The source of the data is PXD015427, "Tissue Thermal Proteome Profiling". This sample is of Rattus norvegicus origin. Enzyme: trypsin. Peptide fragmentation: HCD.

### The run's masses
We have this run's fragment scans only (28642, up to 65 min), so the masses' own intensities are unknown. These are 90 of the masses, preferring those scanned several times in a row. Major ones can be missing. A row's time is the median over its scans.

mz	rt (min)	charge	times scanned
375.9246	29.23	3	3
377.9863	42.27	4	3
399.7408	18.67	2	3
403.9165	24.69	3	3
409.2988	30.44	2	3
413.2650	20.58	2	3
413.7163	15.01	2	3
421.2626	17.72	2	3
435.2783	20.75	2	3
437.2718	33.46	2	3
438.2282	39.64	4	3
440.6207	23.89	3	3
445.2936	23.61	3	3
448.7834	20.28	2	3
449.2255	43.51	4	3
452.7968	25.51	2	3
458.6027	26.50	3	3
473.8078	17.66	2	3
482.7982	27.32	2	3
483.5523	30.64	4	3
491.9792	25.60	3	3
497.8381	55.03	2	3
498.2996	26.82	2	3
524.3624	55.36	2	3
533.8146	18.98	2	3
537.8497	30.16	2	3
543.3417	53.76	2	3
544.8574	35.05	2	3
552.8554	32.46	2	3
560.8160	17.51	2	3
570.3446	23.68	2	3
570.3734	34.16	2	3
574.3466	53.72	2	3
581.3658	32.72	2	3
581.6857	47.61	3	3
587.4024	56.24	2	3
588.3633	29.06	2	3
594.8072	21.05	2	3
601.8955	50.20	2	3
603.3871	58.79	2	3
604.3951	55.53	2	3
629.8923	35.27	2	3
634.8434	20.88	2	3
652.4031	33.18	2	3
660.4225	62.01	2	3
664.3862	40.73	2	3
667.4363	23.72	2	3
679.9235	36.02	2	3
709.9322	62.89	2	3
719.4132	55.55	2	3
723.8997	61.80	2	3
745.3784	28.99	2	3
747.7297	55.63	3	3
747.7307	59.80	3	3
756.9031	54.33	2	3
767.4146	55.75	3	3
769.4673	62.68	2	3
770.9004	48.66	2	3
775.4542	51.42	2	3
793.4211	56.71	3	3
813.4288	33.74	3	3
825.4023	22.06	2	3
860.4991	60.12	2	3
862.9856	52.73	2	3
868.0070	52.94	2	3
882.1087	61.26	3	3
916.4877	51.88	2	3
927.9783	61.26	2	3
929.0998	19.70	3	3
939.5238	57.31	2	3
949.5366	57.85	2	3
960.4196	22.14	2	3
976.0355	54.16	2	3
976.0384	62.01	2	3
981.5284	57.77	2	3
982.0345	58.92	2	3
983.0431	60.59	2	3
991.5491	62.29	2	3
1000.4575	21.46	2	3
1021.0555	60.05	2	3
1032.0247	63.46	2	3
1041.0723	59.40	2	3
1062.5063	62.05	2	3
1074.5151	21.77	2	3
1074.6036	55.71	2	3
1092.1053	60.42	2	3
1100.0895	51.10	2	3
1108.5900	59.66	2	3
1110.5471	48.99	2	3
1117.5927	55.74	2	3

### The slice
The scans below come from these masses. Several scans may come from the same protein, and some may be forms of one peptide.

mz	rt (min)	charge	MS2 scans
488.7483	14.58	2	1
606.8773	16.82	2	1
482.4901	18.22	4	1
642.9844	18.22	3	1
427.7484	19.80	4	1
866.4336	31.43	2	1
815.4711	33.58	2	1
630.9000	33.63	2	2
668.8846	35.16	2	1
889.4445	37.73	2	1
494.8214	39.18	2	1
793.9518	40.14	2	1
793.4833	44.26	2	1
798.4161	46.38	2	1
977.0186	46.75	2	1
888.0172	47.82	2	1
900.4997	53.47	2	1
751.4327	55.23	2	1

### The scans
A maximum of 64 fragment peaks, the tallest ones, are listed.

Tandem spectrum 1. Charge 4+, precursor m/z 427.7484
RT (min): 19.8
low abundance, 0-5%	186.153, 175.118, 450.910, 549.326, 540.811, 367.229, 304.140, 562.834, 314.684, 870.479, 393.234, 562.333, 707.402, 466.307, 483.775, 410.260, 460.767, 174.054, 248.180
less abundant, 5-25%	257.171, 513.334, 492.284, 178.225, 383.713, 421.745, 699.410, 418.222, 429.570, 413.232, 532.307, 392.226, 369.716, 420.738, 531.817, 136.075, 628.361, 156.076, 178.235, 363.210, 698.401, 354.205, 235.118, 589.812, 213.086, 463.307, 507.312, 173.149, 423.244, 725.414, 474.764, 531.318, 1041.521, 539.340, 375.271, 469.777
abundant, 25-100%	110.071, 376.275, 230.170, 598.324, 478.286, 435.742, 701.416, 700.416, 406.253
Call: [+229.1629]-YRPHSLPDHK[+229.1629]
Probability: 0.99
Fragment annotation: 110.071 immonium H, 376.275 y1, 230.170 whole tag, 598.324 b8²⁺, 435.742 b5²⁺, 257.171 y2²⁺, 513.334 y2, 492.284 b6²⁺, 383.713 b4-NH3²⁺, 532.307 b2-NH3, 392.226 b4²⁺, 136.075 immonium Y, 628.361 y3, 363.210 y4²⁺, 354.205 y4-H2O²⁺, 235.118 PH internal, 589.812 b8-NH3²⁺, 213.086 PD internal, 423.244 prec-H2O⁴⁺, 725.414 y4, 531.318 b2-H2O, 540.811 b7²⁺, 314.684 y3²⁺, 870.479 b5, 393.234 b1, 707.402 y4-H2O, 483.775 b6-NH3²⁺

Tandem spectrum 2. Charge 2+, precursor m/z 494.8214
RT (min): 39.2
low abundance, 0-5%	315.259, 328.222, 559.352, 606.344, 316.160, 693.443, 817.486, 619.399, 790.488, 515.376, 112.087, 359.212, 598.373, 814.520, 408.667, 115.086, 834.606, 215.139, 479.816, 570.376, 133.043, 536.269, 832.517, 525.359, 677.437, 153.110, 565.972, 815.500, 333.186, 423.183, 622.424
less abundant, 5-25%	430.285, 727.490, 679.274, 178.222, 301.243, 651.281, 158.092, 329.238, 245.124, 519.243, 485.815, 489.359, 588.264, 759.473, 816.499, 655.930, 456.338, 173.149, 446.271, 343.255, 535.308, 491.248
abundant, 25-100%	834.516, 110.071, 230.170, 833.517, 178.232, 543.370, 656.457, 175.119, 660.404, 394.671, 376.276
Call: [+229.1629]-VTLLASR
Probability: 0.98
Fragment annotation: 230.170 whole tag, 543.370 b3, 656.457 b4, 175.119 y1, 660.404 y6, 430.285 b2, 727.490 b5, 301.243 a1, 158.092 y1-NH3, 329.238 b1, 245.124 y2-NH3, 485.815 prec-H2O²⁺, 446.271 y4, 328.222 TLL internal, 559.352 y5, 316.160 y3-NH3, 515.376 a3, 112.087 immonium R-NH3, 814.520 b6, 525.359 b3-H2O, 333.186 y3

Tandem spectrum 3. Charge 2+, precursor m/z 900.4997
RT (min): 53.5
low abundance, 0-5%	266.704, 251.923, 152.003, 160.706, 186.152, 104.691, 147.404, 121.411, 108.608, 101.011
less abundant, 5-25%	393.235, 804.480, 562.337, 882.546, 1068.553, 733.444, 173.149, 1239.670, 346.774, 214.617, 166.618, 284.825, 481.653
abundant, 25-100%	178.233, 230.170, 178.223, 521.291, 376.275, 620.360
Call: [+229.1629]-YQVLAFATDADK[+229.1629]
Probability: 0.99
Fragment annotation: 230.170 whole tag, 521.291 b2, 376.275 y1, 620.360 b3, 393.235 b1, 804.480 b5, 562.337 y3, 733.444 b4

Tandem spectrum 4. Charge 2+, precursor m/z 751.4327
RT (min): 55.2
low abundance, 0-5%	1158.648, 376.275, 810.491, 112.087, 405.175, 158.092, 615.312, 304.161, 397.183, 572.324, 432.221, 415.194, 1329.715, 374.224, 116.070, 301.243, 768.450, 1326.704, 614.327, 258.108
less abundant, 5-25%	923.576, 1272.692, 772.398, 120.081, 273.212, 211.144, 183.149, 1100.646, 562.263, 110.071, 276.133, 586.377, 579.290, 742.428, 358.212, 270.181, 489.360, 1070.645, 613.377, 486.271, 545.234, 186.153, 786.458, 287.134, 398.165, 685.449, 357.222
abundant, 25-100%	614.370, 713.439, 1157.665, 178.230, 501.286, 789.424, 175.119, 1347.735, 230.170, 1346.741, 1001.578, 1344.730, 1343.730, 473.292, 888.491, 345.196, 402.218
Call: [+229.1629]-DGVIVPIFQER
Probability: 0.99
Fragment annotation: 614.370 b4, 713.439 b5, 1157.665 y10, 501.286 b3, 789.424 y6, 175.119 y1, 230.170 whole tag, 1001.578 y8, 473.292 a3, 888.491 y7, 345.196 b1, 402.218 b2, 923.576 b7, 772.398 y6-NH3, 120.081 immonium F, 211.144 PI internal, 183.149 PI-CO internal, 1100.646 y9, 562.263 y4-NH3, 276.133 FQ internal, 586.377 a4, 579.290 y4, 742.428 prec-H2O²⁺, 358.212 PIF internal, 270.181 GVI internal, 1070.645 b8, 486.271 PIFQ internal, 287.134 y2-NH3, 810.491 b6, 112.087 immonium R-NH3, 405.175 FQE internal, 158.092 y1-NH3, 615.312 PIFQE internal, 304.161 y2, 432.221 y3, 415.194 y3-NH3, 374.224 a2, 258.108 QE internal

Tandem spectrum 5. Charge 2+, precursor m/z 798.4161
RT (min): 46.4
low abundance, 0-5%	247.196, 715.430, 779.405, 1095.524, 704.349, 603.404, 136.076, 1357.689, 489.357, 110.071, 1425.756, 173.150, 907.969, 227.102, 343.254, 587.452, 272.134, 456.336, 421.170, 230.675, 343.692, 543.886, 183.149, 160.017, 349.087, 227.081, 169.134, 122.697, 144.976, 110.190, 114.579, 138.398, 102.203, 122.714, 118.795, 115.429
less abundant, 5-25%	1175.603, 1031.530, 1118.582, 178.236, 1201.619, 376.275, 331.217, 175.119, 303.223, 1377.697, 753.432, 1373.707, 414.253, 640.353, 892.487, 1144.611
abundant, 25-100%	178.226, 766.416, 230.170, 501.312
Call: [+229.1629]-TM[+15.9949]PELYDLVNR
Probability: 0.99
Fragment annotation: 766.416 prec-CH4SO²⁺, 230.170 whole tag, 501.312 y4, 1031.530 b7-CH4SO, 1118.582 y9, 1201.619 y10-CH4SO, 331.217 b1, 175.119 y1, 303.223 a1, 753.432 b5-CH4SO, 414.253 b2-CH4SO, 640.353 b4-CH4SO, 892.487 y7, 1144.611 b8-CH4SO, 779.405 y6, 1095.524 b7, 704.349 b4, 136.076 immonium Y, 272.134 y2-NH3

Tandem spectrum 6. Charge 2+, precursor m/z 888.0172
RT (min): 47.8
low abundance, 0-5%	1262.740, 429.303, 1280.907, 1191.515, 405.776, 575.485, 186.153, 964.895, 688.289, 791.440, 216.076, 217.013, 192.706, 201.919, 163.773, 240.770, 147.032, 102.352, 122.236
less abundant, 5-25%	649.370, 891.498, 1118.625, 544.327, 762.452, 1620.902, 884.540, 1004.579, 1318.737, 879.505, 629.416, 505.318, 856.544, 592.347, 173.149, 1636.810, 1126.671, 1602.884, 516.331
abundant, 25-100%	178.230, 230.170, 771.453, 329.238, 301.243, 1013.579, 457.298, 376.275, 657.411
Call: [+229.1629]-VQSLNIEIGSEK[+229.1629]
Probability: 0.99
Fragment annotation: 230.170 whole tag, 771.453 b5, 329.238 b1, 301.243 a1, 1013.579 b7, 457.298 b2, 376.275 y1, 657.411 b4, 649.370 y4, 891.498 y6, 1118.625 y8, 544.327 b3, 762.452 y5, 884.540 b6, 1004.579 y7, 1318.737 y10, 879.505 prec-NH3²⁺, 629.416 a4, 505.318 y2, 856.544 a6, 592.347 y3, 1126.671 b8, 516.331 a3, 429.303 a2

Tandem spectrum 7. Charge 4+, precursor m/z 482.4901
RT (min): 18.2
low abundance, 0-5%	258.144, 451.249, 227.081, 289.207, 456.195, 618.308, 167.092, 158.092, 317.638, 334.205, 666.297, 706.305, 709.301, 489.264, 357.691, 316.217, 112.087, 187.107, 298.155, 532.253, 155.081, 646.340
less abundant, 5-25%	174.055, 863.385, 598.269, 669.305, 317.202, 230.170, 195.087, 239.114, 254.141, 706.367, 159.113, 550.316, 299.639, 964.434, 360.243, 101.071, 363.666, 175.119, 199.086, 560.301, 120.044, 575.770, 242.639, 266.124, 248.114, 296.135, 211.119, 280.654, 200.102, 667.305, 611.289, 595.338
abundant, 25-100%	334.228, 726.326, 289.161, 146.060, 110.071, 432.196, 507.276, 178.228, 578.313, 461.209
Call: [+229.1629]-SW[+3.9949]AQASVTHGAHGDGGR
Probability: 0.90
Fragment annotation: 726.326 y8, 289.161 y3, 110.071 immonium H, 432.196 y9²⁺, 507.276 b2, 578.313 b3, 461.209 y5, 863.385 y9, 598.269 y6, 669.305 y7, 317.202 b1, 230.170 whole tag, 195.087 HG internal, 239.114 TH internal, 706.367 b4, 159.113 SV-CO internal, 550.316 a3, 299.639 y6²⁺, 964.434 y10, 101.071 immonium Q, 363.666 y8²⁺, 175.119 y1, 560.301 b3-H2O, 575.770 y12²⁺, 266.124 HGA internal, 296.135 THG internal, 211.119 TH-CO internal, 200.102 AQ internal, 611.289 y13²⁺, 258.144 ASV internal, 289.207 a1, 167.092 HG-CO internal, 158.092 y1-NH3, 709.301 y8-NH3, 489.264 b2-H2O, 112.087 immonium R-NH3, 187.107 SV internal, 532.253 y11²⁺

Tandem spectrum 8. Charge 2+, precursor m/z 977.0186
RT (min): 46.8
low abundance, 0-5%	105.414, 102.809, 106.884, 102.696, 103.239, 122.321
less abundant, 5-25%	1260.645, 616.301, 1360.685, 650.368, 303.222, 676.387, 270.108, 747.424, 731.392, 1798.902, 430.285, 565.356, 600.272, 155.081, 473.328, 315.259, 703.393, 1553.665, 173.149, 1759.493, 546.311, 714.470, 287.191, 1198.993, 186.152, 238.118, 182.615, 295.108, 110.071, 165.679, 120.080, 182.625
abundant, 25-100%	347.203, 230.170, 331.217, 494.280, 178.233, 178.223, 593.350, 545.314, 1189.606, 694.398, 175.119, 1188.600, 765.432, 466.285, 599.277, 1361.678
Call: [+229.1629]-TYVTAPGTGFLPGDTAR
Probability: 0.99
Fragment annotation: 347.203 y3, 230.170 whole tag, 331.217 b1, 494.280 b2, 593.350 b3, 694.398 b4, 175.119 y1, 1188.600 y12, 765.432 b5, 466.285 a2, 599.277 y6-NH3, 616.301 y6, 1360.685 y14, 303.222 a1, 676.387 b4-H2O, 270.108 PGD internal, 747.424 b5-H2O, 565.356 a3, 155.081 PG internal, 120.080 immonium F

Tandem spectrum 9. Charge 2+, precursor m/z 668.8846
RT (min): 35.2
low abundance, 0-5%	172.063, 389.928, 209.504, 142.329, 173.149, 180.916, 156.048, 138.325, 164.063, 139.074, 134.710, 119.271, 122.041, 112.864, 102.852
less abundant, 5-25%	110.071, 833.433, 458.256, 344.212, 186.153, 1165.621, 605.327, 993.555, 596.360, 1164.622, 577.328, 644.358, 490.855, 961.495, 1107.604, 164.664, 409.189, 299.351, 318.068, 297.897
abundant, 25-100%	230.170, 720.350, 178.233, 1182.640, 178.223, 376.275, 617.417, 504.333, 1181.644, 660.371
Call: [+229.1629]-NNFDIQK[+229.1629]
Probability: 0.99
Fragment annotation: 230.170 whole tag, 720.350 b4, 376.275 y1, 617.417 y3, 504.333 y2, 660.371 prec-NH3²⁺, 833.433 b5, 458.256 b2, 344.212 b1, 605.327 b3, 993.555 y6, 577.328 a3, 961.495 b6

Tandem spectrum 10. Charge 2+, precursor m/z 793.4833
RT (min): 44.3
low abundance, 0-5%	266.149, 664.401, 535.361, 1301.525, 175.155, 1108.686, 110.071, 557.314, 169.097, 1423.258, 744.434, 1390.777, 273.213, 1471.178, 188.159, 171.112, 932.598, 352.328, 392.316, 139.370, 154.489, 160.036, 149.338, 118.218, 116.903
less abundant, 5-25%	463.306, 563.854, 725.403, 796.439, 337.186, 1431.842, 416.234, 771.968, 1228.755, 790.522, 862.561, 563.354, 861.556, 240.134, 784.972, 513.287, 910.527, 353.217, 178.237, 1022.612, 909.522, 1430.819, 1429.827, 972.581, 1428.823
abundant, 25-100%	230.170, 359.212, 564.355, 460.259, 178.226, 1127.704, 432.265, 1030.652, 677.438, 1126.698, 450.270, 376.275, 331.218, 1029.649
Call: [+229.1629]-ETPPAALITSK[+229.1629]
Probability: 0.99
Fragment annotation: 230.170 whole tag, 359.212 b1, 564.355 y3, 460.259 b2, 432.265 a2, 1030.652 y8 iso1, 677.438 y4, 1126.698 y9, 450.270 PPAAL internal, 376.275 y1, 331.218 a1, 1029.649 y8, 463.306 y2, 563.854 y9²⁺, 725.403 b5, 796.439 b6, 337.186 PPAA internal, 790.522 y5, 862.561 y6 iso1, 563.354 PPAALI internal, 861.556 y6, 240.134 PAA internal, 784.972 prec-NH3²⁺, 353.217 PAAL internal, 1022.612 b8, 909.522 b7, 266.149 PPA internal, 1108.686 y9-H2O, 557.314 b3, 169.097 PA internal, 932.598 y7

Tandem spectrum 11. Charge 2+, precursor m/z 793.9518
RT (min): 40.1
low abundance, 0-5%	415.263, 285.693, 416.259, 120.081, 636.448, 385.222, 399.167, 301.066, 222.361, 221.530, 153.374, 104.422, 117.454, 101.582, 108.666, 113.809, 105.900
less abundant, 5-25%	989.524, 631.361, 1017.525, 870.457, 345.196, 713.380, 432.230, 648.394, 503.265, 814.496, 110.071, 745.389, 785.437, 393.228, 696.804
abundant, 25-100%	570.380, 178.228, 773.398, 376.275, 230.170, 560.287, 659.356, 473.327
Call: [+229.1629]-DSAGVNPFPPK[+229.1629]
Probability: 0.99
Fragment annotation: 570.380 y3, 773.398 b6, 376.275 y1, 230.170 whole tag, 560.287 b4, 659.356 b5, 473.327 y2, 989.524 a8, 631.361 a5, 1017.525 b8, 870.457 b7, 345.196 b1, 432.230 b2, 503.265 b3, 814.496 y5, 785.437 prec-NH3²⁺, 120.081 immonium F

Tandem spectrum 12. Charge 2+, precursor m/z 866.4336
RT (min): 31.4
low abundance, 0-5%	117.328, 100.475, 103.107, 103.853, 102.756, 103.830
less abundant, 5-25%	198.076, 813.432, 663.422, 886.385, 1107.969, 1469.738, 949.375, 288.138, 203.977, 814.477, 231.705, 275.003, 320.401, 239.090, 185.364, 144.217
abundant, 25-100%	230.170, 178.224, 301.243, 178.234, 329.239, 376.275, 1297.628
Call: unidentified

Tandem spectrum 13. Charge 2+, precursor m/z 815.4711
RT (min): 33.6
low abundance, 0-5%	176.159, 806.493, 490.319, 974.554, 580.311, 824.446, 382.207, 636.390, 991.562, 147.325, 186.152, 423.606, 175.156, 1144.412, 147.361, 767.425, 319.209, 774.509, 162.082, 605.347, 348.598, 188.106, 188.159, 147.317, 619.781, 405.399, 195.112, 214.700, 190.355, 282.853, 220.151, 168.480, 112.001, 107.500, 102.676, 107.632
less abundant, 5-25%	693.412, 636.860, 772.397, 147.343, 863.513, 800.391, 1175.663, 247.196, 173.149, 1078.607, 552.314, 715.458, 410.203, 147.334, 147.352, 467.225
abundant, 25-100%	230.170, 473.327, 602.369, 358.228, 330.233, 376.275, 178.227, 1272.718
Call: [+229.1629]-QPPSQGLGYPK[+229.1629]
Probability: 0.99
Fragment annotation: 230.170 whole tag, 473.327 y2, 358.228 b1, 330.233 a1, 376.275 y1, 1272.718 y10, 693.412 y4, 636.860 y10²⁺, 863.513 y6, 1175.663 y9, 1078.607 y8, 410.203 PPSQ internal, 467.225 PPSQG internal, 806.493 y5, 974.554 y7-NH3, 580.311 PPSQGL internal, 824.446 b6, 636.390 y3, 767.425 b5, 195.112 PP internal

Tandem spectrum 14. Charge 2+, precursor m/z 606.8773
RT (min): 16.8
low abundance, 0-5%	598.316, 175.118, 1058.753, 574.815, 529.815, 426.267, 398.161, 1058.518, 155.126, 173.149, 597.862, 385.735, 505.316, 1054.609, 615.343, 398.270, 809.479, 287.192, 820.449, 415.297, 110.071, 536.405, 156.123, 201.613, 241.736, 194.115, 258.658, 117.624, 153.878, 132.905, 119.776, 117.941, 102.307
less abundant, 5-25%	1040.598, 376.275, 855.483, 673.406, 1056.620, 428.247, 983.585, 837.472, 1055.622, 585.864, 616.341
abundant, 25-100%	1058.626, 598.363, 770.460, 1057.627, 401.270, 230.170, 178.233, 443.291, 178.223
Call: [+229.1629]-GRPPAEK[+229.1629]
Probability: 0.90
Fragment annotation: 598.363 prec-NH3²⁺, 770.460 y5, 230.170 whole tag, 443.291 b2, 376.275 y1, 673.406 y4, 837.472 b6, 426.267 b2-NH3, 597.862 prec-H2O²⁺, 385.735 y5²⁺, 505.316 y2, 809.479 a6, 287.192 b1, 820.449 b6-NH3, 415.297 a2

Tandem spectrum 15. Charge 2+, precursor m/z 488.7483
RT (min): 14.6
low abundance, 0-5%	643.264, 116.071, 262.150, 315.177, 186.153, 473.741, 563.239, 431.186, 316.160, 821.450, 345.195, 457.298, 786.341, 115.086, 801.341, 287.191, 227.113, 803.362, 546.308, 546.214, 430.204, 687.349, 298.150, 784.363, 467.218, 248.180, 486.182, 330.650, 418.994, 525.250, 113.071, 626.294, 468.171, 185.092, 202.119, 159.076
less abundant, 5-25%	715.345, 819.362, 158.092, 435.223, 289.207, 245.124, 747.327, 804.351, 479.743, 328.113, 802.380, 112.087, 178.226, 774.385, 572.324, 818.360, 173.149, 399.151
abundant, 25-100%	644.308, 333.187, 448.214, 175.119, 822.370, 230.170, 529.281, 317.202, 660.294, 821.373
Call: [+229.1629]-SPDDASR
Probability: 0.99
Fragment annotation: 644.308 b4, 333.187 y3, 448.214 y4, 175.119 y1, 230.170 whole tag, 529.281 b3, 317.202 b1, 660.294 y6, 715.345 b5, 158.092 y1-NH3, 289.207 a1, 245.124 y2-NH3, 479.743 prec-H2O²⁺, 328.113 PDD internal, 802.380 b6, 112.087 immonium R-NH3, 774.385 a6, 399.151 PDDA internal, 643.264 y6-NH3, 262.150 y2, 315.177 y3-H2O, 563.239 y5, 431.186 y4-NH3, 316.160 y3-NH3, 546.214 y5-NH3, 430.204 y4-H2O, 687.349 a5, 784.363 b6-H2O, 486.182 PDDAS internal, 330.650 y6²⁺, 626.294 b4-H2O, 159.076 AS internal

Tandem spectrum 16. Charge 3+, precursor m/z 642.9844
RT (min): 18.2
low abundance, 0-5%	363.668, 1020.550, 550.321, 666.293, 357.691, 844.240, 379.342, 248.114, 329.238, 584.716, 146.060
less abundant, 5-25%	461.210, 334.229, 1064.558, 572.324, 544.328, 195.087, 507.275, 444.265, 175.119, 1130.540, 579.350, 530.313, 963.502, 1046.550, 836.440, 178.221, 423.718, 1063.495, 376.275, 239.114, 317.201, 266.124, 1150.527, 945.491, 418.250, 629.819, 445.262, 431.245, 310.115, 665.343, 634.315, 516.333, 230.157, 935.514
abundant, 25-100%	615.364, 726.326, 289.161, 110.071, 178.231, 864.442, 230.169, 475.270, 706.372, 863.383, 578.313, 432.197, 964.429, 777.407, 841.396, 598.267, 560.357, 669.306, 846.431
Same neutral mass as scan 7, in a different charge state and at about the same time. The peaks in common include that scan's y5, y6, y7, y8, y8²⁺, y9, y9²⁺ and y10.
Call: [+229.1629]-SW[+3.9949]AQASVTHGAHGDGGR
Probability: 0.90
Fragment annotation: 726.326 y8, 289.161 y3, 110.071 immonium H, 864.442 b6, 230.169 whole tag, 706.372 b4, 863.383 y9, 578.313 b3, 432.197 y9²⁺, 964.429 y10, 777.407 b5, 598.267 y6, 669.306 y7, 846.431 b6-H2O, 461.210 y5, 1064.558 b8, 195.087 HG internal, 507.275 b2, 175.119 y1, 963.502 b7, 1046.550 b8-H2O, 836.440 a6, 1063.495 y11, 239.114 TH internal, 317.201 b1, 266.124 HGA internal, 1150.527 y12, 945.491 b7-H2O, 629.819 b10²⁺, 310.115 HGD internal, 665.343 b11²⁺, 935.514 a7, 363.668 y8²⁺, 550.321 a3

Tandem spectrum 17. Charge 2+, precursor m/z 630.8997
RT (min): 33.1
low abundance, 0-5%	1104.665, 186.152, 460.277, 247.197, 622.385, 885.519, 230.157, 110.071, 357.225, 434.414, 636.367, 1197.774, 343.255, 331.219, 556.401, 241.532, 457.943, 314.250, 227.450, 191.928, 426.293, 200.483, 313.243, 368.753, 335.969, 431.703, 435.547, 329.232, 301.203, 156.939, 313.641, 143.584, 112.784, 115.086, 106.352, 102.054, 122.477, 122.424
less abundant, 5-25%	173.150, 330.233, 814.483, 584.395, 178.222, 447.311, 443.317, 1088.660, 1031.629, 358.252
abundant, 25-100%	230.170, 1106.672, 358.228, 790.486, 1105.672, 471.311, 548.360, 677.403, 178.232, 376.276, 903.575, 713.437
Call: [+229.1629]-QIIETAK[+229.1629]
Probability: 0.99
Fragment annotation: 230.170 whole tag, 358.228 b1, 790.486 y5, 471.311 b2, 548.360 y3, 677.403 y4, 376.276 y1, 903.575 y6, 713.437 b4, 330.233 a1, 814.483 b5, 584.395 b3, 447.311 y2, 443.317 a2, 622.385 prec-NH3²⁺, 885.519 b6, 556.401 a3, 102.054 immonium E

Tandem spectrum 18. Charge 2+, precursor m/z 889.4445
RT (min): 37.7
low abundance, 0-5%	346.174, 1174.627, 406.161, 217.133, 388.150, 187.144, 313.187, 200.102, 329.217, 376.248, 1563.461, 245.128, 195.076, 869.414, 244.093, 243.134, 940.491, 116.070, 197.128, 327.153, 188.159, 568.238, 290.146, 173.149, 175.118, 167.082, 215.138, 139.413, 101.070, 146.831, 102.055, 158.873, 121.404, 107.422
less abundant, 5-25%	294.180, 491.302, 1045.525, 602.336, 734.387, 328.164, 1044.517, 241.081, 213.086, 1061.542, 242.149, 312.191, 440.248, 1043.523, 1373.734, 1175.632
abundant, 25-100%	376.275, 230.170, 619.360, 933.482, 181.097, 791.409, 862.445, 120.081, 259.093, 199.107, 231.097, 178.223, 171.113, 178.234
Call: EEFPTLQAAGDQDK[+229.1629]
Probability: 0.99
Fragment annotation: 376.275 y1, 230.170 whole tag, 619.360 y3, 933.482 y7, 181.097 PT-H2O internal, 791.409 y5, 862.445 y6, 120.081 immonium F, 259.093 b2, 199.107 PT internal, 231.097 a2, 171.113 PT-CO internal, 294.180 PTL-H2O internal, 491.302 y2, 602.336 y3-NH3, 734.387 y4, 328.164 FPT-H2O internal, 241.081 b2-H2O, 1061.542 y8, 242.149 LQ internal, 312.191 PTL internal, 440.248 PTLQ internal, 1043.523 y8-H2O, 1175.632 y9 iso1, 346.174 FPT internal, 1174.627 y9, 406.161 b3, 217.133 FP-CO internal, 388.150 b3-H2O, 187.144 TL-CO internal, 313.187 LQA internal, 200.102 QA internal, 245.128 FP internal, 244.093 DQ internal, 197.128 TL-H2O internal, 215.138 TL internal, 101.070 immonium Q, 102.055 a1

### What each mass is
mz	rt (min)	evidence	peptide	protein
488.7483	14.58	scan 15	[+229.1629]-SPDDASR	Eno1
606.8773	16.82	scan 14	[+229.1629]-GRPPAEK[+229.1629]	Smarca4
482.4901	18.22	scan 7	[+229.1629]-SW[+3.9949]AQASVTHGAHGDGGR	Prrc2a
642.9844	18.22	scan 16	[+229.1629]-SW[+3.9949]AQASVTHGAHGDGGR	Prrc2a
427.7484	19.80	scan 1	[+229.1629]-YRPHSLPDHK[+229.1629]	Fuca1
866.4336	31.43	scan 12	unassigned	-
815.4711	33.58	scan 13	[+229.1629]-QPPSQGLGYPK[+229.1629]	Prrc2a
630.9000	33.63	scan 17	[+229.1629]-QIIETAK[+229.1629]	a variant or close relative of Smarca4
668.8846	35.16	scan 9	[+229.1629]-NNFDIQK[+229.1629]	Trip11
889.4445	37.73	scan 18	EEFPTLQAAGDQDK[+229.1629]	Prrc2a
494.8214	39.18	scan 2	[+229.1629]-VTLLASR	Bbs9
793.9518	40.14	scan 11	[+229.1629]-DSAGVNPFPPK[+229.1629]	Prrc2a
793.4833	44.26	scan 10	[+229.1629]-ETPPAALITSK[+229.1629]	Prrc2a
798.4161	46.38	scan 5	[+229.1629]-TM[+15.9949]PELYDLVNR	Fuca1
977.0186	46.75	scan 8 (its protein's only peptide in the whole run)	[+229.1629]-TYVTAPGTGFLPGDTAR	Osgep (rests on one peptide)
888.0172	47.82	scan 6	[+229.1629]-VQSLNIEIGSEK[+229.1629]	Trip11
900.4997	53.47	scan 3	[+229.1629]-YQVLAFATDADK[+229.1629]	Bbs9
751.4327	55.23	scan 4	[+229.1629]-DGVIVPIFQER	Fuca1

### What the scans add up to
- Scans 1, 4 and 5: 3 peptides of Tissue alpha-L-fucosidase (Fuca1, P17164). These scans cover residues 207-217, 279-288 and 340-350 of its 462 residues.
- Scans 2 and 3: 2 peptides of Bardet-Biedl syndrome 9 (Bbs9, A0A1B0GWY0). These scans cover residues 245-256 and 620-626 of its 918 residues.
- Scans 6 and 9: 2 peptides of Thyroid hormone receptor interactor 11 (Trip11, A0A8I5ZKA2). These scans cover residues 561-567 and 959-970 of its 1914 residues.
- Scans 7, 10, 11, 13, 16 and 18: 5 peptides of Protein PRRC2A (Prrc2a, Q6MG48). These scans cover residues 141-157, 168-181, 627-637, 1340-1350 and 1549-1559 of its 2161 residues.
- Scans 14 and 17: 2 peptides of SWI/SNF-related matrix-associated actin-dependent regulator of chromatin subfamily A member 4 (Smarca4, Q8K1P7) or of its close relatives.